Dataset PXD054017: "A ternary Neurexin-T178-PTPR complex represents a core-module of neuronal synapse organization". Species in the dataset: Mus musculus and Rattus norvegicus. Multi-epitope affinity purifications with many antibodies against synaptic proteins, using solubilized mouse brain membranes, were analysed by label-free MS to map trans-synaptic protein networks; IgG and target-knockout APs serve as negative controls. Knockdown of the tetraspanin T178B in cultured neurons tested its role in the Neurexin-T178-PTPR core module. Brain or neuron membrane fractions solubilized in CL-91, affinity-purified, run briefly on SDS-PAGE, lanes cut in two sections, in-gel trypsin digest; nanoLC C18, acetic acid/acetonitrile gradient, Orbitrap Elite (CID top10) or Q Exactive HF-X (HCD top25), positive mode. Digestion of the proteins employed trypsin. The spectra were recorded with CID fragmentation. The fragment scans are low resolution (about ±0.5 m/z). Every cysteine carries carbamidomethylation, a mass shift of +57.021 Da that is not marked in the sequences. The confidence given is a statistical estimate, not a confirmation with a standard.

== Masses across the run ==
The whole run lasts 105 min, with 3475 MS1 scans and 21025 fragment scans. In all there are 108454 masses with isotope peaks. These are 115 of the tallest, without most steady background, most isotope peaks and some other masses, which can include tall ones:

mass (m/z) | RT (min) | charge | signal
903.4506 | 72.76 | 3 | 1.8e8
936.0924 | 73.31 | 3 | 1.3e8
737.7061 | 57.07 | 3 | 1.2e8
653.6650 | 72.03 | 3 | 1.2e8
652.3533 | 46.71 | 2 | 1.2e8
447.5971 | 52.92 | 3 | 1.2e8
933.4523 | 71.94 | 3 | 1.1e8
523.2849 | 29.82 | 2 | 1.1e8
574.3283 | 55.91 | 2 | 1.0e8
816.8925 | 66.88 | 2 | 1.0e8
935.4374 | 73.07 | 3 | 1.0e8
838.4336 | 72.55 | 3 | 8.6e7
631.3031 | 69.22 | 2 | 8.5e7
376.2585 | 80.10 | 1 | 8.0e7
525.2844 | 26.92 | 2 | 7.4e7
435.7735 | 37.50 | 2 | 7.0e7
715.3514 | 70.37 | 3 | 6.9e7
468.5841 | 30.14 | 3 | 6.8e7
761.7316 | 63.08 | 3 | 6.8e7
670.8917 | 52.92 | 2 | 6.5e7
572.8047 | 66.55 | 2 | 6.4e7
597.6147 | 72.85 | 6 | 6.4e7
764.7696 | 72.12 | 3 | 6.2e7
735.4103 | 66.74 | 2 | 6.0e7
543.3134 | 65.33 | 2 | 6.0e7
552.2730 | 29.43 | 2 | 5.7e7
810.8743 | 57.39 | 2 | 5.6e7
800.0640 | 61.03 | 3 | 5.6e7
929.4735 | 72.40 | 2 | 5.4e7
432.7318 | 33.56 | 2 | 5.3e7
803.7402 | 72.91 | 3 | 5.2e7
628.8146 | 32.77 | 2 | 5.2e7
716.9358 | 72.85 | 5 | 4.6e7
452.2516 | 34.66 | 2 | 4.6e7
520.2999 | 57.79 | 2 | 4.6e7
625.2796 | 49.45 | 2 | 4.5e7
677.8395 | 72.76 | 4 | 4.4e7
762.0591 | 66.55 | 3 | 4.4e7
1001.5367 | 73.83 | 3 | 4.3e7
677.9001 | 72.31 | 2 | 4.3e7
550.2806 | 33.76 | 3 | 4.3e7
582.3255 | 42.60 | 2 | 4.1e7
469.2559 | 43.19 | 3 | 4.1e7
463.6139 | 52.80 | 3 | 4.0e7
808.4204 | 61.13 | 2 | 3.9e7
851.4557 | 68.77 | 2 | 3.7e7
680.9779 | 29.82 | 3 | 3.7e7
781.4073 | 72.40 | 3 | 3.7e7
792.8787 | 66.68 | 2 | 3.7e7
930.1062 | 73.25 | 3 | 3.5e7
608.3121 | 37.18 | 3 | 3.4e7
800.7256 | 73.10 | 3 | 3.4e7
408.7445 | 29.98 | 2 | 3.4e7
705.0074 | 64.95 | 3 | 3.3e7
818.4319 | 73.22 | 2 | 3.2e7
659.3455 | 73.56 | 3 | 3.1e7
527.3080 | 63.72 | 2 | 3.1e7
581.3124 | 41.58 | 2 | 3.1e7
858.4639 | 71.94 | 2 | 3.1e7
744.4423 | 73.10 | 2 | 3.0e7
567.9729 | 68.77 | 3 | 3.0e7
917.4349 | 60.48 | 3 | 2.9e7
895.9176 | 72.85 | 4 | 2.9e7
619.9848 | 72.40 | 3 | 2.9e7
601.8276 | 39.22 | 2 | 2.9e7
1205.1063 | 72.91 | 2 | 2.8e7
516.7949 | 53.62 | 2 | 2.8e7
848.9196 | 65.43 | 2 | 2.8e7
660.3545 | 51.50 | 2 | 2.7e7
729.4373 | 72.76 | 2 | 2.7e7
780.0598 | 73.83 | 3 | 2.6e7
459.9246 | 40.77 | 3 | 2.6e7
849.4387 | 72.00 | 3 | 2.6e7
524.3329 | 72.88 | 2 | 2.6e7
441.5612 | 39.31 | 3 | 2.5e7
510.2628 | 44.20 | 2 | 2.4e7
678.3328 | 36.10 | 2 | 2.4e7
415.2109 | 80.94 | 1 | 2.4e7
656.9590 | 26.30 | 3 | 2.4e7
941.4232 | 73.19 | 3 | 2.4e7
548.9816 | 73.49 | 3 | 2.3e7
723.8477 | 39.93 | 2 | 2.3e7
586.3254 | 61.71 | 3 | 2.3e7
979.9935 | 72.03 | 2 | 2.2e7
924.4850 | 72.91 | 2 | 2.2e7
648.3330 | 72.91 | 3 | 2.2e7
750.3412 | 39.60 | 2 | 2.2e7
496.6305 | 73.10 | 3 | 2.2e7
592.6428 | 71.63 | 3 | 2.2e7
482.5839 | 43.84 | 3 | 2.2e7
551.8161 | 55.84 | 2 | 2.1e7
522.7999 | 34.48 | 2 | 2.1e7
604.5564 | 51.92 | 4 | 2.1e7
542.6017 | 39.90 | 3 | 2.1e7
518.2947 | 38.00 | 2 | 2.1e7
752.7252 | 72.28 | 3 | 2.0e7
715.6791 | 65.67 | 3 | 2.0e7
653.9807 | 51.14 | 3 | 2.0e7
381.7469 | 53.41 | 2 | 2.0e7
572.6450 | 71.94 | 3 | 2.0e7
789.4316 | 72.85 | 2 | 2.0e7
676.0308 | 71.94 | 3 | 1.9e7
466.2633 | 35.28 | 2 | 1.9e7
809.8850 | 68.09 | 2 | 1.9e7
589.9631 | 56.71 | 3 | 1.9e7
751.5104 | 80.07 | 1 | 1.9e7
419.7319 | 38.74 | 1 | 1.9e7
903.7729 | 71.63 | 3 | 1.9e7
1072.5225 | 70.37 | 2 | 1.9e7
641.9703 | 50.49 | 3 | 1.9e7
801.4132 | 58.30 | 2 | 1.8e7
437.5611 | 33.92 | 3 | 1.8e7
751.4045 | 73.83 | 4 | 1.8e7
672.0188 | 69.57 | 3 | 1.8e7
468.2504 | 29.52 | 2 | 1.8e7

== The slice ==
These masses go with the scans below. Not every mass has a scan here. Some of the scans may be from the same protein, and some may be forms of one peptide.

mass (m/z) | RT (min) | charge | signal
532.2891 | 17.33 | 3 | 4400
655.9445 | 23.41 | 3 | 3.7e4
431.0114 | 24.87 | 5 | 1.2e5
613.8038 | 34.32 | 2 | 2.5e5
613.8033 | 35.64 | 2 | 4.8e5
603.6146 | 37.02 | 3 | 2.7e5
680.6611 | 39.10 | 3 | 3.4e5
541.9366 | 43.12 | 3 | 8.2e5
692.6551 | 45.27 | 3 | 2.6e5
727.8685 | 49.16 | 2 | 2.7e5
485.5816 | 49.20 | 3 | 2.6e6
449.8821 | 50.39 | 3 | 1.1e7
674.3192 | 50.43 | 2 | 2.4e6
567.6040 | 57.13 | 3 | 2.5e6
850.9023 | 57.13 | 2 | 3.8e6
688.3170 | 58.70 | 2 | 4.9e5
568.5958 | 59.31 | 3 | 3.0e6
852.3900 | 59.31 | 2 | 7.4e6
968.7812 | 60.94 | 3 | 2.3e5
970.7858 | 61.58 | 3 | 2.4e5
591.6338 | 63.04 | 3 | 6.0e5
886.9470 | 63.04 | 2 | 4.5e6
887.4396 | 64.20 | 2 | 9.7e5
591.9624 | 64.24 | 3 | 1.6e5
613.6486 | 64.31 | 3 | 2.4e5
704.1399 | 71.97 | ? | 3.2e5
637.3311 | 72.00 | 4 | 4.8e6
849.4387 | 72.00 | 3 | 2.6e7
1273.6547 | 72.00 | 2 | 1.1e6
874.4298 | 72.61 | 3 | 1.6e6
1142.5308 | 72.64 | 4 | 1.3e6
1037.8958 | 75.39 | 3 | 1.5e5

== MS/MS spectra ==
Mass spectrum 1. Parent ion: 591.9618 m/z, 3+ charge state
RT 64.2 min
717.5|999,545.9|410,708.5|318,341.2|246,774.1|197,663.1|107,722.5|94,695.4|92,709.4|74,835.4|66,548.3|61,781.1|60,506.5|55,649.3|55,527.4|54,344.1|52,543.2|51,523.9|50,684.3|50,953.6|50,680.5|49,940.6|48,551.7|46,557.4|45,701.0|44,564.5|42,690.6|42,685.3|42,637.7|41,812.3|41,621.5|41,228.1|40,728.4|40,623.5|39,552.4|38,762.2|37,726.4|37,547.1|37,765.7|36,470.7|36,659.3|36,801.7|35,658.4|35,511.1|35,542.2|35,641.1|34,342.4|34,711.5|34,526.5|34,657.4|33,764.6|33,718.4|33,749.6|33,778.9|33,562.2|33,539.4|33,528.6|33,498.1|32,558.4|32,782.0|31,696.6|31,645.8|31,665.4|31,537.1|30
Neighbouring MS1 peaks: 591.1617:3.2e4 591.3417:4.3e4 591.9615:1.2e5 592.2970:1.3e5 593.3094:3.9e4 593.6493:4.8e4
Suggested sequence: NLIPMDPN[Deamidated]GLSDPYVK
Posterior probability: 95%
Not ruled out: n/a
Fragment ions: b3 = 341.2; y4 = 506.5; y10 2+ = 545.9; y5 = 621.5; b6 = 684.3; y6 = 708.5; y6 M+1 = 709.4; y13 2+ = 717.5; y14 2+ = 774.1; b9 = 953.6

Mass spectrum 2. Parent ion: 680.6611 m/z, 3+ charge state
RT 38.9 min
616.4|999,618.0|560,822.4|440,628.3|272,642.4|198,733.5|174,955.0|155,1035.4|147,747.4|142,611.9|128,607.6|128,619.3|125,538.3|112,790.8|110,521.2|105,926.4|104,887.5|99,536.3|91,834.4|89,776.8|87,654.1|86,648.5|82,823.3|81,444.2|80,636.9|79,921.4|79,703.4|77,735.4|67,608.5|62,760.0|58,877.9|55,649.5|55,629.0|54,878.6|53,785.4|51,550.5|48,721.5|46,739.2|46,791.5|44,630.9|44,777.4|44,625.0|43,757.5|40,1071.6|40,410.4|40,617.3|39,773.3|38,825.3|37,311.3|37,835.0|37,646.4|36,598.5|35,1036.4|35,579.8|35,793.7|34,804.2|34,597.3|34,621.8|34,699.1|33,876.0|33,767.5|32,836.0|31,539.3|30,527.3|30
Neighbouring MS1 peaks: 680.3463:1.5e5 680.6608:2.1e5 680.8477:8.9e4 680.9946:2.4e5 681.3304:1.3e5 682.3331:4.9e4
Suggested sequence: MGPSS[Formyl]SPIPSPSPSPTDSKR
Posterior probability: 65%
Not ruled out: MGPSSS[Formyl]PIPSPSPSPTDSKR (10%); MGPS[Formyl]SSPIPSPSPSPTDSKR (10%)
Localization is not certain.
Fragment ions, assuming the first: y10 2+ = 536.3; y18 3+ = 618.0; y12 2+ = 628.3; y6 = 703.4; y14 2+ = 733.5; y15 2+ = 776.8; b8 = 785.4; y16 2+ = 834.4; y17 2+ = 877.9; y8 = 887.5; y18 2+ = 926.4; y19 2+ = 955.0; y10 = 1071.6

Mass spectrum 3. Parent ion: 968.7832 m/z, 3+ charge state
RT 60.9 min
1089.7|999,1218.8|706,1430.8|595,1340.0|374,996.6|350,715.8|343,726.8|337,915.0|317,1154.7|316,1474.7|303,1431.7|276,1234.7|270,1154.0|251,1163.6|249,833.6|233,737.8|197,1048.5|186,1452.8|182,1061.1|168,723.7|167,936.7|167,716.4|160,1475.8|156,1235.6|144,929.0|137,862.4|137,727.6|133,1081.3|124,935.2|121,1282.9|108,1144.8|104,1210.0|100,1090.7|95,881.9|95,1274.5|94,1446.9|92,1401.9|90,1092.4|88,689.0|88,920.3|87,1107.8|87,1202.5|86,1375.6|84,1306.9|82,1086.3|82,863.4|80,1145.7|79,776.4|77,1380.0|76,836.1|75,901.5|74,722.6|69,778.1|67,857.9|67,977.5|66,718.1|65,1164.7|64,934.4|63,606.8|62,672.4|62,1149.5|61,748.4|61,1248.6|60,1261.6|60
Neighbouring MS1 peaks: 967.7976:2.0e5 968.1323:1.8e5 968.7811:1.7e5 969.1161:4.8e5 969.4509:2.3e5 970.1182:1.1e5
Suggested sequence: LLNQEEGEYYNVPVADADNCSLLQK + a sodium ion in place of a proton (+21.982 Da) (site open)
Posterior probability: 90%
Not ruled out: n/a
Fragment ions: y13 2+ = 715.8; b6 = 727.6; b12 2+ = 737.8; y6 = 748.4; b14 2+ = 836.1; y7 = 862.4; y7 M+1 = 863.4; b16 2+ = 929.0; y8 = 977.5; y9 = 1048.5; y18 2+ = 1061.1; y19 2+ = 1089.7; y20 2+ = 1154.0; y10 = 1163.6; y10 M+1 = 1164.7; b21 2+ = 1202.5; y21 2+ = 1218.8; y11 = 1234.7; y11 M+1 = 1235.6; b10 = 1261.6; y22 2+ = 1282.9; y23 2+ = 1340.0; b11 = 1375.6; y13 = 1430.8; y13 M+1 = 1431.7; b12 = 1474.7; b12 M+1 = 1475.8

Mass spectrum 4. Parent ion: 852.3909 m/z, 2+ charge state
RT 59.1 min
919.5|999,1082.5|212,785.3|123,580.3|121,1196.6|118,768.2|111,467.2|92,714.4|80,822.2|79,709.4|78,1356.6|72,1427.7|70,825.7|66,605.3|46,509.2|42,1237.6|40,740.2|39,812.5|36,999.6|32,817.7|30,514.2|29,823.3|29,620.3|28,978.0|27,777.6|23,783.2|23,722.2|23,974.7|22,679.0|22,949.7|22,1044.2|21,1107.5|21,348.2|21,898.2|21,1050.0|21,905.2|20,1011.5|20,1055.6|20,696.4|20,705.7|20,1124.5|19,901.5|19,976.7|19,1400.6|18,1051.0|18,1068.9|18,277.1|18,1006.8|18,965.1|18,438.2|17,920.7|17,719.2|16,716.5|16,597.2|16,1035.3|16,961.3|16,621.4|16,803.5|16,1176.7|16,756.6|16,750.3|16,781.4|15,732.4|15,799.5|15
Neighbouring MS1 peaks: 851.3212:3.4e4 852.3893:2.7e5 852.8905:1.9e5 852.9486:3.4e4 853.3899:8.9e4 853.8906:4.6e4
Suggested sequence: FEACNYPLELYER
Posterior probability: 99%
Not ruled out: n/a
Fragment ions: b3 = 348.2; y3 = 467.2; y4 = 580.3; b5-NH3 = 605.3; y10 2+ = 679.0; y5 = 709.4; y11 2+ = 714.4; b6-NH3 = 768.2; b6 = 785.3; y7 = 919.5; y8 = 1082.5; b9-NH3 = 1107.5; y9 = 1196.6; b10 = 1237.6; y10 = 1356.6; b11 = 1400.6; y11 = 1427.7

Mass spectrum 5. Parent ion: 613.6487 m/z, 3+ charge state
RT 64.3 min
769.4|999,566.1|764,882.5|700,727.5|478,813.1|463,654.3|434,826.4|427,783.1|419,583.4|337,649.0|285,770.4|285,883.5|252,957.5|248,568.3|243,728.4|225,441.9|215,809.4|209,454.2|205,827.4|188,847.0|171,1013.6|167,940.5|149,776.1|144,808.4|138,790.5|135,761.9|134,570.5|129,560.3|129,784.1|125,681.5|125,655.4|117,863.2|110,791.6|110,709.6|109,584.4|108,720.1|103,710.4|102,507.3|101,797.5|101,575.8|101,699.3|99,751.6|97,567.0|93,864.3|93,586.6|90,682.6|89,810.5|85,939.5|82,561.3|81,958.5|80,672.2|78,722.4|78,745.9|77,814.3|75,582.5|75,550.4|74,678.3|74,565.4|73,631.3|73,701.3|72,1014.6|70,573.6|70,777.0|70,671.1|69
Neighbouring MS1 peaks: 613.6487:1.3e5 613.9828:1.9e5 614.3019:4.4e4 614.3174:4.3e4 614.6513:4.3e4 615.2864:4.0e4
Suggested sequence: [Formyl]-DLKLDNVMLDAEGHIK
Posterior probability: 75%
Not ruled out: n/a
Fragment ions: y8 2+ = 441.9; y4 = 454.2; y9 2+ = 507.3; y5-H2O = 565.4; y15 3+ = 566.1; y5 = 583.4; y5 M+1 = 584.4; y6 = 654.3; y6 M+1 = 655.4; b6-NH3 = 710.4; b6 = 727.5; b6 M+1 = 728.4; y7 = 769.4; y7 M+1 = 770.4; y14-H2O 2+ = 783.1; b14 2+ = 790.5; b7-H2O = 808.4; b7-NH3 = 809.4; b7-NH3 M+1 = 810.5; b7 = 826.4; b7 M+1 = 827.4; b15 2+ = 847.0; y8 = 882.5; y8 M+1 = 883.5; b8-H2O = 939.5; b8 = 957.5; b8 M+1 = 958.5; y9 = 1013.6; y9 M+1 = 1014.6

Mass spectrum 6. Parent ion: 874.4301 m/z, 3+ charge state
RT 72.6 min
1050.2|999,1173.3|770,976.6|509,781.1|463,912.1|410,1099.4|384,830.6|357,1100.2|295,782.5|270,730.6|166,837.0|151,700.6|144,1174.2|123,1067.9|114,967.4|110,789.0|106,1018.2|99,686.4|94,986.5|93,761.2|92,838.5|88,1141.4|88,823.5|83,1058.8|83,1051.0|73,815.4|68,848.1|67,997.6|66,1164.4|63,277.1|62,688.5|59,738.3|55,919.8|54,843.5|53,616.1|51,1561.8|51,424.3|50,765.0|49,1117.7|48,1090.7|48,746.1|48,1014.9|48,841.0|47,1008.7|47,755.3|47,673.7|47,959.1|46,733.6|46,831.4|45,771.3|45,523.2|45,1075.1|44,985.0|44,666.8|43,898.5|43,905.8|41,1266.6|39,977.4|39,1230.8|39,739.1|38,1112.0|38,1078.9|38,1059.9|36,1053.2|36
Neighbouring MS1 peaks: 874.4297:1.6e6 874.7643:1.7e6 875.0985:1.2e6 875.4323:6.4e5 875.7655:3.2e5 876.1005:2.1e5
Suggested sequence: LYFVM[Oxidation]EYVTGGDLMYHIQQLGK
Posterior probability: 99%
Not ruled out: n/a
Fragment ions: b2 = 277.1; b3 = 424.3; b4 = 523.2; y6 = 686.4; y18 3+ = 700.6; y13 2+ = 730.6; y14 2+ = 781.1; y20 3+ = 782.5; y7 = 823.5; y15 2+ = 830.6; y21 3+ = 837.0; y16 2+ = 912.1; y17-H2O 2+ = 967.4; y17 2+ = 976.6; y8 = 986.5; y18 2+ = 1050.2; y19 2+ or y9-H2O = 1099.4; y9 = 1117.7; y20 2+ = 1173.3; y10 = 1230.8

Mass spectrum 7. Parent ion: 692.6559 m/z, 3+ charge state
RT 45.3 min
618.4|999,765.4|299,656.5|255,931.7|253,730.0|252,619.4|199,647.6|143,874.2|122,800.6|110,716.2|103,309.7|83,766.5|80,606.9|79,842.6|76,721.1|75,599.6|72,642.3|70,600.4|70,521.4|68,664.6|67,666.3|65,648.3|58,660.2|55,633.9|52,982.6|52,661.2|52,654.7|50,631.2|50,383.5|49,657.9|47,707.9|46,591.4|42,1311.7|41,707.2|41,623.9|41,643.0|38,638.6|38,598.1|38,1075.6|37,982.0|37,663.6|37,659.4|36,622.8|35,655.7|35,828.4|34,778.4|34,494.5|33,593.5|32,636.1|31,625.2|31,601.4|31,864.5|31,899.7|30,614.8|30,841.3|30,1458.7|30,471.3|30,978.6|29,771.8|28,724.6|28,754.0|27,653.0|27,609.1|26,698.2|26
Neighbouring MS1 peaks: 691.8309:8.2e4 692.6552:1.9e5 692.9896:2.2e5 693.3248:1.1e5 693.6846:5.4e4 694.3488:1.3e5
Suggested sequence: ITDFGM[Oxidation]CKENVFPGSTTR
Posterior probability: 99%
Not ruled out: n/a
Fragment ions: y6 2+ = 309.7; y5 = 521.4; b10 2+ = 606.9; y6 = 618.4; y6 M+1 = 619.4; b11-H2O 2+ = 647.6; b11 2+ = 656.5; b12 2+ = 730.0; y7 = 765.4; y7 M+1 = 766.5; b13 2+ = 778.4; y14 2+ = 800.6; y8 = 864.5; y15 2+ = 874.2; y16 2+ = 931.7; y9 = 978.6; y17 2+ = 982.0; b11 = 1311.7; b12 = 1458.7

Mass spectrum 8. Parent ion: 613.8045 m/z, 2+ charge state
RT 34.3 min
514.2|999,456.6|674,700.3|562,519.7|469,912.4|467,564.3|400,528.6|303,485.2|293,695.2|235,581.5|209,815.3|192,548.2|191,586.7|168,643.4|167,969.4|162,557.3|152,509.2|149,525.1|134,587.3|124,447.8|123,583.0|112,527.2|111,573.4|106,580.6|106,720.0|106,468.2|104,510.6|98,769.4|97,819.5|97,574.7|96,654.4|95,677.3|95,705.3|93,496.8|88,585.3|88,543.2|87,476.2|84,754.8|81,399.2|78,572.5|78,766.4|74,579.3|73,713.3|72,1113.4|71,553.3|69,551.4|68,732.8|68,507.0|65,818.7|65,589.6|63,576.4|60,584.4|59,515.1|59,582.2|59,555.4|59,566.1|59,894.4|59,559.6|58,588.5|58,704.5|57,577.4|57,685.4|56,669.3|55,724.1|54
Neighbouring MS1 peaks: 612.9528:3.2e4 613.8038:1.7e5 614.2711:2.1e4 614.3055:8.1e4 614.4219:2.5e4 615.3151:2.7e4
Suggested sequence: LGSGPDGEPT[Formyl]IR
Posterior probability: 85%
Not ruled out: n/a
Fragment ions: y8 2+ = 456.6; y9 2+ = 485.2; b6-H2O = 509.2; y4 = 514.2; y4 M+1 = 515.1; y10-H2O 2+ = 519.7; b6 = 527.2; y10 2+ = 528.6; y11 2+ = 557.3; b7-H2O = 566.1; y5 = 643.4; b8-H2O = 695.2; y6 = 700.3; b8 = 713.3; y7 = 815.3; y8-H2O = 894.4; y8 = 912.4; y9 = 969.4; y11 = 1113.4

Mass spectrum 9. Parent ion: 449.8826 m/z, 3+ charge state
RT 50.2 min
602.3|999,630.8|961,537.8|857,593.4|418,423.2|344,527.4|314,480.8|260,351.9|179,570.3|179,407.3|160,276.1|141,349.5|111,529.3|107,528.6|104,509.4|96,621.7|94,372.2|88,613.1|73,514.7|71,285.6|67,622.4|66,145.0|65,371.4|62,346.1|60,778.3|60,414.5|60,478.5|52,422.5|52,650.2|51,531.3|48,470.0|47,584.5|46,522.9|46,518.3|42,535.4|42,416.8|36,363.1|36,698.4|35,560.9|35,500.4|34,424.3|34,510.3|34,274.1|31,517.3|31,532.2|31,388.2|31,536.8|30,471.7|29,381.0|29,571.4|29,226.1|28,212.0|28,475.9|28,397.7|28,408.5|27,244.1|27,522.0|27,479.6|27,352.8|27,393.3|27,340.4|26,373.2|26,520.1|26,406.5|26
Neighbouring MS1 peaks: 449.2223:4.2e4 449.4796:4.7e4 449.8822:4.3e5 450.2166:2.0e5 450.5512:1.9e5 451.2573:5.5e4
Suggested sequence: SGENFDKFFTR
Posterior probability: 99%
Not ruled out: n/a
Fragment ions: b2 = 145.0; b3 = 274.1; y2 = 276.1; y5 2+ = 349.5; b4 = 388.2; y6 2+ = 407.3; y3 = 423.2; y3 M+1 = 424.3; y7 2+ = 480.8; y8 2+ = 537.8; y4 = 570.3; y4 M+1 = 571.4; y9-H2O 2+ = 593.4; y9 2+ = 602.3; y10-H2O 2+ = 621.7; y10 2+ = 630.8; b6 = 650.2; y5 = 698.4; b7 = 778.3

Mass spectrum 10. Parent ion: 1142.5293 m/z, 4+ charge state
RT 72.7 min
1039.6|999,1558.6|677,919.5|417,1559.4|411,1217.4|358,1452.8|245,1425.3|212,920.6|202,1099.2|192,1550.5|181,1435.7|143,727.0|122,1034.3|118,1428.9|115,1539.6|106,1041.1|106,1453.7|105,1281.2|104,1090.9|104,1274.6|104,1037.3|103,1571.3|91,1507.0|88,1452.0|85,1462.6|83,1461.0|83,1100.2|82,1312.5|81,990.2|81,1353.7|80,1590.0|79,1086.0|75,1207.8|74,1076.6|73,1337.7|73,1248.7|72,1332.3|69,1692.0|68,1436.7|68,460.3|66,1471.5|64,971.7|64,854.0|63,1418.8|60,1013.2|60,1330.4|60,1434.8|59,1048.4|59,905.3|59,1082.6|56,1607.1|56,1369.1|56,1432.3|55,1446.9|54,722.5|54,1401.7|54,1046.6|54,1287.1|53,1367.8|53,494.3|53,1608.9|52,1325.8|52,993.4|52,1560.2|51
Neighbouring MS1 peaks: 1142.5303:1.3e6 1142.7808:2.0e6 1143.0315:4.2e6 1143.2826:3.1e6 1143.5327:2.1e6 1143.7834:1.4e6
Suggested sequence: LLNQEEGEYYNVPVADADNCSLLQKFEACNYPLELYER
Posterior probability: 90%
Not ruled out: n/a
Fragment ions: y7 2+ = 460.3; y7 = 919.5; y7 M+1 = 920.6; y16 2+ = 1037.3; y26 3+ = 1039.6; b9 = 1076.6; y8 = 1082.6; y19 2+ = 1217.4; y20 2+ = 1274.6; y32 3+ = 1281.2; b11 = 1353.7; b12-NH3 = 1435.7; b12-NH3 M+1 = 1436.7; b12 = 1452.8; b12 M+1 = 1453.7; y12-NH3 = 1539.6; y26 2+ = 1558.6

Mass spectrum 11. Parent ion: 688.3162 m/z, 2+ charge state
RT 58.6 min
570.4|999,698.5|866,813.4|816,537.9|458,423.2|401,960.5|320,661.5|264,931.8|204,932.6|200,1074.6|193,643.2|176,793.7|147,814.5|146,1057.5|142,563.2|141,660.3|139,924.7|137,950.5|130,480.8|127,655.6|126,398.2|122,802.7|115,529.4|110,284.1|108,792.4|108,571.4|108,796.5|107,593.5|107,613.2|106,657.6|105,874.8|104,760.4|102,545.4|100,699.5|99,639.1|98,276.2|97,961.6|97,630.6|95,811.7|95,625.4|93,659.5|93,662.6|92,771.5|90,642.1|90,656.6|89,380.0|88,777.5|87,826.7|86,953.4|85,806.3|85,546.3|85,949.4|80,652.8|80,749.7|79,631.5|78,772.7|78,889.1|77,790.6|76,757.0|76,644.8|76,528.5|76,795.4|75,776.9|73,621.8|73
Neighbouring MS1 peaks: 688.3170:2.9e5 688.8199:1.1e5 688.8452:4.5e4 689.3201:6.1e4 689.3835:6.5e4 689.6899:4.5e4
Relative to scan 9, this peptide measures about 27.99 Da heavier. Shared peaks include that scan's y2, y3, y4, y5, y7 2+ and y8 2+. Shifted by that mass: that scan's b7 to 806.3.
Suggested sequence: S[Formyl]GENFDKFFTR
Posterior probability: 50%
Not ruled out: [Formyl]-SGENFDKFFTR (35%)
Localization is not certain.
Fragment ions, assuming the first: y2 = 276.2; b3-H2O = 284.1; b4-H2O or y6-H2O 2+ = 398.2; y3 = 423.2; y7 2+ = 480.8; y8 2+ = 537.9; b5 = 563.2; y4 = 570.4; y4 M+1 = 571.4; y10-H2O 2+ = 621.8; b6-H2O = 660.3; y5 = 698.5; y5 M+1 = 699.5; y6-H2O = 795.4; b7 = 806.3; y6 = 813.4; y6 M+1 = 814.5; b8 = 953.4; y7 = 960.5; y7 M+1 = 961.6; y8-NH3 = 1057.5; y8 = 1074.6

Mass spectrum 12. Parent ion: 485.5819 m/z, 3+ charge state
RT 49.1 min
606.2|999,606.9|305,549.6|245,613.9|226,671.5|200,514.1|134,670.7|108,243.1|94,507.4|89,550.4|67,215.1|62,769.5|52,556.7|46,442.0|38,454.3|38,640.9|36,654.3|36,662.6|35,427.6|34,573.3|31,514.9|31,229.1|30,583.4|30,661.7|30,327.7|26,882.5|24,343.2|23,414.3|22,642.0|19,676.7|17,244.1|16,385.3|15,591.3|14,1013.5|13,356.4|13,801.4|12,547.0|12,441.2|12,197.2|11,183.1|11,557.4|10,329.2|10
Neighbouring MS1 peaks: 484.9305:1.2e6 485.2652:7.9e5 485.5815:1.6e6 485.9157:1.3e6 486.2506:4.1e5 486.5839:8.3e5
Suggested sequence: LDNVMLDAEGHIK
Posterior probability: 99%
Not ruled out: n/a
Fragment ions: b2 = 229.1; y2-NH3 = 243.1; y6 2+ = 327.7; b3 = 343.2; a4 = 414.3; y4 = 454.3; y9 2+ = 507.4; y10 2+ = 556.7; b5 = 573.3; y5 = 583.4; y11 2+ = 613.9; y6 = 654.3; y12-H2O 2+ = 662.6; y12 2+ = 671.5; y7 = 769.5; b7 = 801.4; y8 = 882.5; y9 = 1013.5

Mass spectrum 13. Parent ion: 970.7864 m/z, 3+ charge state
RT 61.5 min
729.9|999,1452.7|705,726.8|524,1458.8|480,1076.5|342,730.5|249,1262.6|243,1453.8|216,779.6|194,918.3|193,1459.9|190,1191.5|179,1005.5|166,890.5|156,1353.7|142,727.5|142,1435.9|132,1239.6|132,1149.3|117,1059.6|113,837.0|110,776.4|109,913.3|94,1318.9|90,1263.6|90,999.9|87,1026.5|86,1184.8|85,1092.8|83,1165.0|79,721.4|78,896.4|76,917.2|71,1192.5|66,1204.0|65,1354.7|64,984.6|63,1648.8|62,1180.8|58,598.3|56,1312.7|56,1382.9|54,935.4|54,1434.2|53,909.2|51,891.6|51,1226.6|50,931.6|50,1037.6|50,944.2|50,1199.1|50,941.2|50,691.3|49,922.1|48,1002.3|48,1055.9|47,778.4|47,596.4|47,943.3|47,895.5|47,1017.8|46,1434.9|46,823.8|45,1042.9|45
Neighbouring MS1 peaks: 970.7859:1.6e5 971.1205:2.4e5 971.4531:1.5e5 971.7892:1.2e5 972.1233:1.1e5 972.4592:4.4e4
Compared with scan 10, the neutral mass is about 1656.75 Da lighter. Shared peaks include that scan's b11 and b12. Shifted by that mass, divided by the ion's charge: that scan's y26 2+ to 729.9 (y13 2+ here).
Suggested sequence: LLNQEEGEYYNVPVADADNCS[Formyl]LLQK
Posterior probability: 85%
Not ruled out: n/a
Fragment ions: y10 2+ = 596.4; b5 = 598.3; b12 2+ = 726.8; b6 = 727.5; y13 2+ = 729.9; y6 = 776.4; y14 2+ = 779.6; y7 = 890.5; y7 M+1 = 891.6; b8-H2O = 895.5; b8-NH3 = 896.4; b8 = 913.3; y16 2+ or b16 2+ = 918.3; y17 2+ = 999.9; y8 = 1005.5; b9 or y9 = 1076.5; y19 2+ = 1092.8; y10 = 1191.5; y10 M+1 = 1192.5; b10 = 1239.6; y11 = 1262.6; y11 M+1 = 1263.6; b23 2+ = 1318.9; b11 = 1353.7; b11 M+1 = 1354.7; b12 = 1452.7; b12 M+1 = 1453.8; y13 = 1458.8; y13 M+1 = 1459.9; b14 = 1648.8

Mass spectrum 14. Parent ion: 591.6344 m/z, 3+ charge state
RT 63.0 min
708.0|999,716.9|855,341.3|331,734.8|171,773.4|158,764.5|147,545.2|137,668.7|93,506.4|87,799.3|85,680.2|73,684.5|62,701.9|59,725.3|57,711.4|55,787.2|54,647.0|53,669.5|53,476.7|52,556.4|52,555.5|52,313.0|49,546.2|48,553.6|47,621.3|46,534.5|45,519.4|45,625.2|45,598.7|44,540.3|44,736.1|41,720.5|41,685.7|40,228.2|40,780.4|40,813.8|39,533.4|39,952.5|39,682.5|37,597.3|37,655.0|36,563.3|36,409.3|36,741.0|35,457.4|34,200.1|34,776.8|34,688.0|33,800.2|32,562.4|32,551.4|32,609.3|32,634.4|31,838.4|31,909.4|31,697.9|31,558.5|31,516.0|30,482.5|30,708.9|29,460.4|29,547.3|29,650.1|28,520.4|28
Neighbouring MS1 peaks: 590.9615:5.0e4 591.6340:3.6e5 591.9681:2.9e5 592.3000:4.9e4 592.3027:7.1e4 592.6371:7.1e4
Relative to scan 1, this peptide measures about 0.98 Da lighter. Recurring here: scan 1's b3, b6, y4 and y5.
Suggested sequence: NLIPMDPNGLSDPYVK
Posterior probability: 99%
Not ruled out: n/a
Fragment ions: a2 = 200.1; b3 = 341.3; y3 = 409.3; y4 = 506.4; y10 2+ = 545.2; y5 = 621.3; y12 2+ = 668.7; b6 = 684.5; y13 2+ = 716.9; y14 2+ = 773.4; b9 = 952.5

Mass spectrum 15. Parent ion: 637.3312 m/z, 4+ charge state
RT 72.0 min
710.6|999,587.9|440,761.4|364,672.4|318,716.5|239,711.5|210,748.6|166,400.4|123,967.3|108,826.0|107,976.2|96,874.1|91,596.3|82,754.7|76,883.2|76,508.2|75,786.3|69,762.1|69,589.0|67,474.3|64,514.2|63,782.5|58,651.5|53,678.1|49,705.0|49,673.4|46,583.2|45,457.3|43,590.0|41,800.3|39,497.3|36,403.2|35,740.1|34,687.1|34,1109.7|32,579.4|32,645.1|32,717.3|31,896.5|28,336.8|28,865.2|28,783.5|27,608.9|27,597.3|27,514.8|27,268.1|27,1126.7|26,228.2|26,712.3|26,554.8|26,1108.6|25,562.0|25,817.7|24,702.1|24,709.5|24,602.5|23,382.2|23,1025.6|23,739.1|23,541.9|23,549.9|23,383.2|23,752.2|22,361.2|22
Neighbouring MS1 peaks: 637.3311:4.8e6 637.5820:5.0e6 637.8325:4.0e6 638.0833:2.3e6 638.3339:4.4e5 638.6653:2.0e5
Suggested sequence: ATLNPVWNETFVFNLKPGDVER
Posterior probability: 99%
Not ruled out: n/a
Fragment ions: b4-H2O = 382.2; b4 = 400.4; y3 = 403.2; b5 = 497.3; y10 2+ = 587.9; b6 = 596.3; b6 M+1 = 597.3; y6 = 672.4; y6 M+1 = 673.4; y12 2+ or y18-H2O 3+ = 710.6; y18 3+ = 716.5; y13 2+ = 761.4; y14 2+ or y21 3+ = 826.0; b15 2+ or y15-H2O 2+ = 874.1; y15 2+ = 883.2; y16-H2O 2+ = 967.3; y16 2+ = 976.2; b10-H2O = 1108.6; b10 = 1126.7

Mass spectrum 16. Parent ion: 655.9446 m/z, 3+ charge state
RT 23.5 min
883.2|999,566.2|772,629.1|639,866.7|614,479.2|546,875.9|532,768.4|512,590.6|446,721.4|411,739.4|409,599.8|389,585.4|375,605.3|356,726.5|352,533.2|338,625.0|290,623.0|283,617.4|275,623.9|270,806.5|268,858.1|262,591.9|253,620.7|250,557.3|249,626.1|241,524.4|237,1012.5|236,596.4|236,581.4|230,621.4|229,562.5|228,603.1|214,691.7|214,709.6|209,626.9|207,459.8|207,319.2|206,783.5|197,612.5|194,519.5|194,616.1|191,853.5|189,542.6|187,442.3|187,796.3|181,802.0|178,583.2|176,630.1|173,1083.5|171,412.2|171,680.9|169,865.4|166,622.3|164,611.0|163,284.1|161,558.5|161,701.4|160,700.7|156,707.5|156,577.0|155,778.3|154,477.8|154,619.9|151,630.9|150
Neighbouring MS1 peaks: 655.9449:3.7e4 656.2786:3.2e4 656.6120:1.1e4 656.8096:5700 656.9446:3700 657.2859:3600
Suggested sequence: SQSLHSVGGTEDDSSCGSR
Posterior probability: 99%
Not ruled out: n/a
Fragment ions: y3 = 319.2; y8 2+ = 442.3; b10 2+ = 477.8; y4 = 479.2; b11 2+ = 542.6; y10 2+ = 557.3; y5 = 566.2; b12 2+ = 599.8; y14 2+ = 707.5; b7-H2O = 721.4; b7 = 739.4; y7 = 768.4; b9 = 853.5; y8-H2O = 865.4; y17 2+ = 875.9; y8 = 883.2; y9 = 1012.5; b11 = 1083.5

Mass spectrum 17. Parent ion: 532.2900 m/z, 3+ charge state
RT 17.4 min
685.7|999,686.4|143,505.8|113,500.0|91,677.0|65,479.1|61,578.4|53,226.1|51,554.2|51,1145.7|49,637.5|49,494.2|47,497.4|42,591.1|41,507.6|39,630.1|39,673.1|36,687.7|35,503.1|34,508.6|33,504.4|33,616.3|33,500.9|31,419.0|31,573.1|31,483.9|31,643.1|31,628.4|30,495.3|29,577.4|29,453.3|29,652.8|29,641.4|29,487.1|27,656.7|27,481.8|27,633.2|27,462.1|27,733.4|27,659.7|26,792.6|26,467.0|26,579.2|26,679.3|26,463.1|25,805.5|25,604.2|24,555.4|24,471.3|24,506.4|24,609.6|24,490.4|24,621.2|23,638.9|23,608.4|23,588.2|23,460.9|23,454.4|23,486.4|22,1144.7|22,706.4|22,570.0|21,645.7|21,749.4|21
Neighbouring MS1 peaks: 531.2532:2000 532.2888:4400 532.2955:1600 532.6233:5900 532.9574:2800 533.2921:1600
Suggested sequence: QPKKPEKSAAEEPR
Posterior probability: 90%
Not ruled out: n/a
Fragment ions: b2 = 226.1; y9-H2O 2+ = 500.0; y12 2+ = 685.7

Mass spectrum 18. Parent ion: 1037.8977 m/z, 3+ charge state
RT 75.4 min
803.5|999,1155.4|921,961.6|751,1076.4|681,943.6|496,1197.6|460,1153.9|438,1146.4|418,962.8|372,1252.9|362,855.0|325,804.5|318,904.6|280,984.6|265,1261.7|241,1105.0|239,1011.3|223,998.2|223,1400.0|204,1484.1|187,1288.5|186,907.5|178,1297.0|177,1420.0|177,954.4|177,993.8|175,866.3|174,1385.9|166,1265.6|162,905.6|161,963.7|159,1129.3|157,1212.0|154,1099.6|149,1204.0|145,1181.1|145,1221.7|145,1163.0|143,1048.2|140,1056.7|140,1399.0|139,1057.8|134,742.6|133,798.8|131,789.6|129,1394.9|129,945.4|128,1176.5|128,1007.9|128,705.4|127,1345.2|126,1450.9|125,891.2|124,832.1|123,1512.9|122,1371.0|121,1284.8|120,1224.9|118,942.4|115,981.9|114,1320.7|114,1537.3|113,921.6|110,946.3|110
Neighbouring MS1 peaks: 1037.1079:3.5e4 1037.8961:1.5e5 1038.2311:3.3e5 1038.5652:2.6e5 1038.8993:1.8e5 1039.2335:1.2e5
Suggested sequence: ILFQAQSPIQQLDLITDLLGTPSLEAMR
Posterior probability: 60%
Not ruled out: n/a
Fragment ions: b14 2+ = 798.8; y7 = 803.5; y7 M+1 = 804.5; b15 2+ = 855.0; y8 = 904.6; y8 M+1 = 905.6; y9 = 961.6; y18 2+ = 993.8; y10-H2O = 1056.7; b19 2+ = 1076.4; b20 2+ = 1105.0; b21-H2O 2+ = 1146.4; b21 2+ = 1155.4; y21 2+ = 1163.0; b22 2+ = 1204.0

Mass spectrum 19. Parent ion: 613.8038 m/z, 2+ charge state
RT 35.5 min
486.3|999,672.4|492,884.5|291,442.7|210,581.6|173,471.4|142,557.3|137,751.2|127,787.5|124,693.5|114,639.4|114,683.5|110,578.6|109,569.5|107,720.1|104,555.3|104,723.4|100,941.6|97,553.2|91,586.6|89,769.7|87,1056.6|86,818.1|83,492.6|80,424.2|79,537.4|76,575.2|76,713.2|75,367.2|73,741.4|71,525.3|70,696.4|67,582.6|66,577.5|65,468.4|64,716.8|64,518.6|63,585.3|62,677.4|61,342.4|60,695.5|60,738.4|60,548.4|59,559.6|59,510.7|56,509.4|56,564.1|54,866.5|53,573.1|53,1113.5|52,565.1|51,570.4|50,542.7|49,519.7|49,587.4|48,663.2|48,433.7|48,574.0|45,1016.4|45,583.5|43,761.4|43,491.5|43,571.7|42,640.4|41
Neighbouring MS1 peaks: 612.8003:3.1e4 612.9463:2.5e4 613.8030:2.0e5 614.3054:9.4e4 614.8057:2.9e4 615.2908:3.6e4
Suggested sequence: LGS[Formyl]GPDGEPTIR
Posterior probability: 90%
Not ruled out: n/a
Fragment ions: y8 2+ = 442.7; y4-H2O = 468.4; y9 2+ = 471.4; y4 = 486.3; b6 = 555.3; y11 2+ = 557.3; y6 = 672.4; b8-H2O = 723.4; b8 = 741.4; y7 = 787.5; y8-H2O = 866.5; y8 = 884.5; y9 = 941.6; y10 = 1056.6; y11 = 1113.5

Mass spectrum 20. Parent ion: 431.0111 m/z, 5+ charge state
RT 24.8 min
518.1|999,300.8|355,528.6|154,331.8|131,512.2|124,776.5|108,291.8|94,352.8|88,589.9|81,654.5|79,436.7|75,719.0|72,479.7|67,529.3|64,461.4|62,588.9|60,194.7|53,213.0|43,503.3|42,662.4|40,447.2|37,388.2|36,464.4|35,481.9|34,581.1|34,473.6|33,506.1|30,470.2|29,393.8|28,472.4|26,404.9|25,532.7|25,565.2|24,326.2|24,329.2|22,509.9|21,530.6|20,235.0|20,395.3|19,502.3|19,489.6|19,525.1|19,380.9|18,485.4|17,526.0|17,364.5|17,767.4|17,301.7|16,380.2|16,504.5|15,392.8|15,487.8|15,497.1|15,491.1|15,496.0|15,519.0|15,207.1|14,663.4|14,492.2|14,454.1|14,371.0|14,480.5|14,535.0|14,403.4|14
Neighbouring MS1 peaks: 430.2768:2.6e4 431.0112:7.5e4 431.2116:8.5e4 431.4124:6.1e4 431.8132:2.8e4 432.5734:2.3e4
Suggested sequence: MRPYHVHQEEEDPDIKK
Posterior probability: 99%
Not ruled out: n/a
Fragment ions: y5 2+ = 300.8; y3 = 388.2; y4 = 503.3; y4 M+1 = 504.5; b12 3+ = 518.1; b9 2+ or y14 3+ = 589.9; b10 2+ = 654.5; b11 2+ = 719.0; b12 2+ = 776.5

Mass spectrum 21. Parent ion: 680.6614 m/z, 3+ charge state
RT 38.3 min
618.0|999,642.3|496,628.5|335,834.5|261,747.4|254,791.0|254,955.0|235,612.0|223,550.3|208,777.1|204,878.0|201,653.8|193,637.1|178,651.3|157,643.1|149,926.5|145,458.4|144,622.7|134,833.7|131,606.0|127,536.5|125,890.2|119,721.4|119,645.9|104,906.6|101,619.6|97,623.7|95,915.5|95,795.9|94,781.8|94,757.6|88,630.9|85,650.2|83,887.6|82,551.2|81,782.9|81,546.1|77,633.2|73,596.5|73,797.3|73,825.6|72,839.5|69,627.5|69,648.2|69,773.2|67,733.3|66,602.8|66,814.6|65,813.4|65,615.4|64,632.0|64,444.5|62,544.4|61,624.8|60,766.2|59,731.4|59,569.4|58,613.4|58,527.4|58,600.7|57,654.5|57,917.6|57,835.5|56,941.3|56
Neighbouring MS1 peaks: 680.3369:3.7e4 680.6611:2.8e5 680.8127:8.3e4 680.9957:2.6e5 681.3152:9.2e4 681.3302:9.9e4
Suggested sequence: MGPSSSPIPSPSPSPTDS[Formyl]KR
Posterior probability: 35%
Not ruled out: MGPSSSPIPSPSPSPT[Formyl]DSKR (30%); MGPSSSPIPSPSPS[Formyl]PTDSKR (10%); MGPSSSPIPSPS[Formyl]PSPTDSKR (5%)
Localization is not certain.
Fragment ions, assuming the first: y8 2+ = 458.4; y10 2+ = 550.3; b13 2+ = 612.0; y18 3+ = 618.0; y12 2+ = 642.3; y6 = 731.4; y14 2+ = 747.4; y15 2+ = 791.0; y16 2+ = 834.5; y17 2+ = 878.0; y8 = 915.5; y18 2+ = 926.5; b10 = 941.3; y19 2+ = 955.0

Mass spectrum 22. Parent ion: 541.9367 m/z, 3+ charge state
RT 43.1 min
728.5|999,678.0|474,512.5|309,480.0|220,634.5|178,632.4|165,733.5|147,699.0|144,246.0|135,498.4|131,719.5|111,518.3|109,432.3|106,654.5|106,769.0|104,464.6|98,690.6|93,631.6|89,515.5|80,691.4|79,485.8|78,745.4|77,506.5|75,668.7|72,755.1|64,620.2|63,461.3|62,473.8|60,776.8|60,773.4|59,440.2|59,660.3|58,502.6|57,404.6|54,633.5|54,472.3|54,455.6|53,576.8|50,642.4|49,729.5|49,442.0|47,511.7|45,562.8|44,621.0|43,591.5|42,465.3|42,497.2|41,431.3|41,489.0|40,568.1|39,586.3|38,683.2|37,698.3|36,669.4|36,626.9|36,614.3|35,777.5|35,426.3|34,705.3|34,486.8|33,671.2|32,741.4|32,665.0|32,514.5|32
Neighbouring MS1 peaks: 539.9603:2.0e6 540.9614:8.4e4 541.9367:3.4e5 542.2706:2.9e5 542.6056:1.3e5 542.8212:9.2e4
Suggested sequence: APTS[Formyl]DEIHITVGEAR
Posterior probability: 50%
Not ruled out: APTSDEIHIT[Formyl]VGEAR (25%)
Localization is not certain.
Fragment ions, assuming the first: y2 = 246.0; y4 = 432.3; y9 2+ = 498.4; y14-H2O 3+ = 512.5; y14 3+ = 518.3; y6 = 632.4; y6 M+1 = 633.5; y12 2+ = 678.0; y13-H2O 2+ = 719.5; y13 2+ = 728.5; y7 = 745.4

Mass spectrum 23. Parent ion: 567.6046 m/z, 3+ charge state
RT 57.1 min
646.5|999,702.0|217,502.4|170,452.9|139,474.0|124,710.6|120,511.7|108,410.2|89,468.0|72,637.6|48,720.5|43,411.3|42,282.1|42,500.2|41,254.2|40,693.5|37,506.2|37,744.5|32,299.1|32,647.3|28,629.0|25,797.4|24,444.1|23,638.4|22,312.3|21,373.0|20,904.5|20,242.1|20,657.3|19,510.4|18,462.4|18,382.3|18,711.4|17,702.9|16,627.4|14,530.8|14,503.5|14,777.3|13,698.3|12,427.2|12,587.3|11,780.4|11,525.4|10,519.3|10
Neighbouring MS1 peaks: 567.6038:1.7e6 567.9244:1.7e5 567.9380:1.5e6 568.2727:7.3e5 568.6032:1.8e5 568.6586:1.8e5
Suggested sequence: [Gln->pyro-Glu]-QGLQCQVCSFVVHR
Posterior probability: 99%
Not ruled out: n/a
Fragment ions: a3 = 254.2; b3 = 282.1; y2 = 312.3; y6 2+ = 373.0; b4 = 410.2; y7 2+ = 452.9; y11 3+ = 474.0; y8 2+ = 502.4; y12 3+ = 511.7; y10 2+ = 646.5; y11 2+ = 710.6; y6 = 744.5; b7 = 797.4; y7 = 904.5

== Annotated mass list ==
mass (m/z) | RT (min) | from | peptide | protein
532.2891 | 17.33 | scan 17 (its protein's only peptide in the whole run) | QPKKPEKSAAEEPR | Aff4 (rests on one peptide)
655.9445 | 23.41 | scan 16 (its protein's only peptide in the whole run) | SQSLHSVGGTEDDSSCGSR | Nyap2 (rests on one peptide)
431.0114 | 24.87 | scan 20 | MRPYHVHQEEEDPDIKK | Rasgrf2
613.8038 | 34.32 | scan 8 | LGSGPDGEPT[Formyl]IR | Prkcg
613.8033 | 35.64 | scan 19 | LGS[Formyl]GPDGEPTIR | Prkcg
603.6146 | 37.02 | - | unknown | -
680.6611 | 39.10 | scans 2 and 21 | MGPSS[Formyl]SPIPSPSPSPTDSKR (site uncertain) | Prkcg
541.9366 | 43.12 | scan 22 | APTS[Formyl]DEIHITVGEAR (uncertain) | Prkcg, if the peptide is right
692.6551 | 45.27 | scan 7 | ITDFGM[Oxidation]CKENVFPGSTTR | Prkcg
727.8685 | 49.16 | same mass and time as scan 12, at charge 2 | LDNVMLDAEGHIK | Prkcg
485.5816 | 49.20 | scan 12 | LDNVMLDAEGHIK | Prkcg
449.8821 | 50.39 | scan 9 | SGENFDKFFTR | Prkcg
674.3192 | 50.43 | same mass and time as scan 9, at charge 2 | SGENFDKFFTR | Prkcg
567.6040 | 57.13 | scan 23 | [Gln->pyro-Glu]-QGLQCQVCSFVVHR | Prkcg
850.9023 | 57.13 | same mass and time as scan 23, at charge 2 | [Gln->pyro-Glu]-QGLQCQVCSFVVHR | Prkcg
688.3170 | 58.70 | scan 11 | S[Formyl]GENFDKFFTR (site uncertain) | Prkcg
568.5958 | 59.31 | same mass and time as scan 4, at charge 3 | FEACNYPLELYER | Prkcg
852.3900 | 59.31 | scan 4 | FEACNYPLELYER | Prkcg
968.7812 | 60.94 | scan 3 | LLNQEEGEYYNVPVADADNCSLLQK, carrying a sodium ion in place of a proton (+21.982 Da) at an undetermined site | Prkcg
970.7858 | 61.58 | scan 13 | LLNQEEGEYYNVPVADADNCS[Formyl]LLQK | Prkcg
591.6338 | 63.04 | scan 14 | NLIPMDPNGLSDPYVK | Prkcg (or a close relative)
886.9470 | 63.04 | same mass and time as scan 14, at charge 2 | NLIPMDPNGLSDPYVK | Prkcg (or a close relative)
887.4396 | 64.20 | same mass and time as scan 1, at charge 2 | NLIPMDPN[Deamidated]GLSDPYVK | Prkcg (or a close relative)
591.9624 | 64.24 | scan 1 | NLIPMDPN[Deamidated]GLSDPYVK | Prkcg (or a close relative)
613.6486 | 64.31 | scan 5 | [Formyl]-DLKLDNVMLDAEGHIK (uncertain) | Prkcg, if the peptide is right
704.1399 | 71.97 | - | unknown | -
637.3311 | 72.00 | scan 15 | ATLNPVWNETFVFNLKPGDVER | Prkcg
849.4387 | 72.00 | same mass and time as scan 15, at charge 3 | ATLNPVWNETFVFNLKPGDVER | Prkcg
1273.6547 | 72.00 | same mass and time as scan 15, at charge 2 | ATLNPVWNETFVFNLKPGDVER | Prkcg
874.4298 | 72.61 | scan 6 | LYFVM[Oxidation]EYVTGGDLMYHIQQLGK | Prkcg
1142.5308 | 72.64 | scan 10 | LLNQEEGEYYNVPVADADNCSLLQKFEACNYPLELYER | Prkcg
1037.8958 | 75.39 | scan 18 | ILFQAQSPIQQLDLITDLLGTPSLEAMR (uncertain) | Nlk, if the peptide is right

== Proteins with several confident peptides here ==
- Scans 1, 2, 3, 4, 6, 7, 8, 9, 10, 11, 12, 13, 14, 15, 19, 21 and 23: 12 peptides of Protein kinase C gamma type (Prkcg, P63318, Mus musculus). These scans cover residues 62-75, 182-197, 217-238, 277-314, 317-336, 430-451, 483-513, 598-609 and 639-649 of its 697 residues. 1 of the peptides could also come from a close relative. Scans 5 and 22 may belong here too.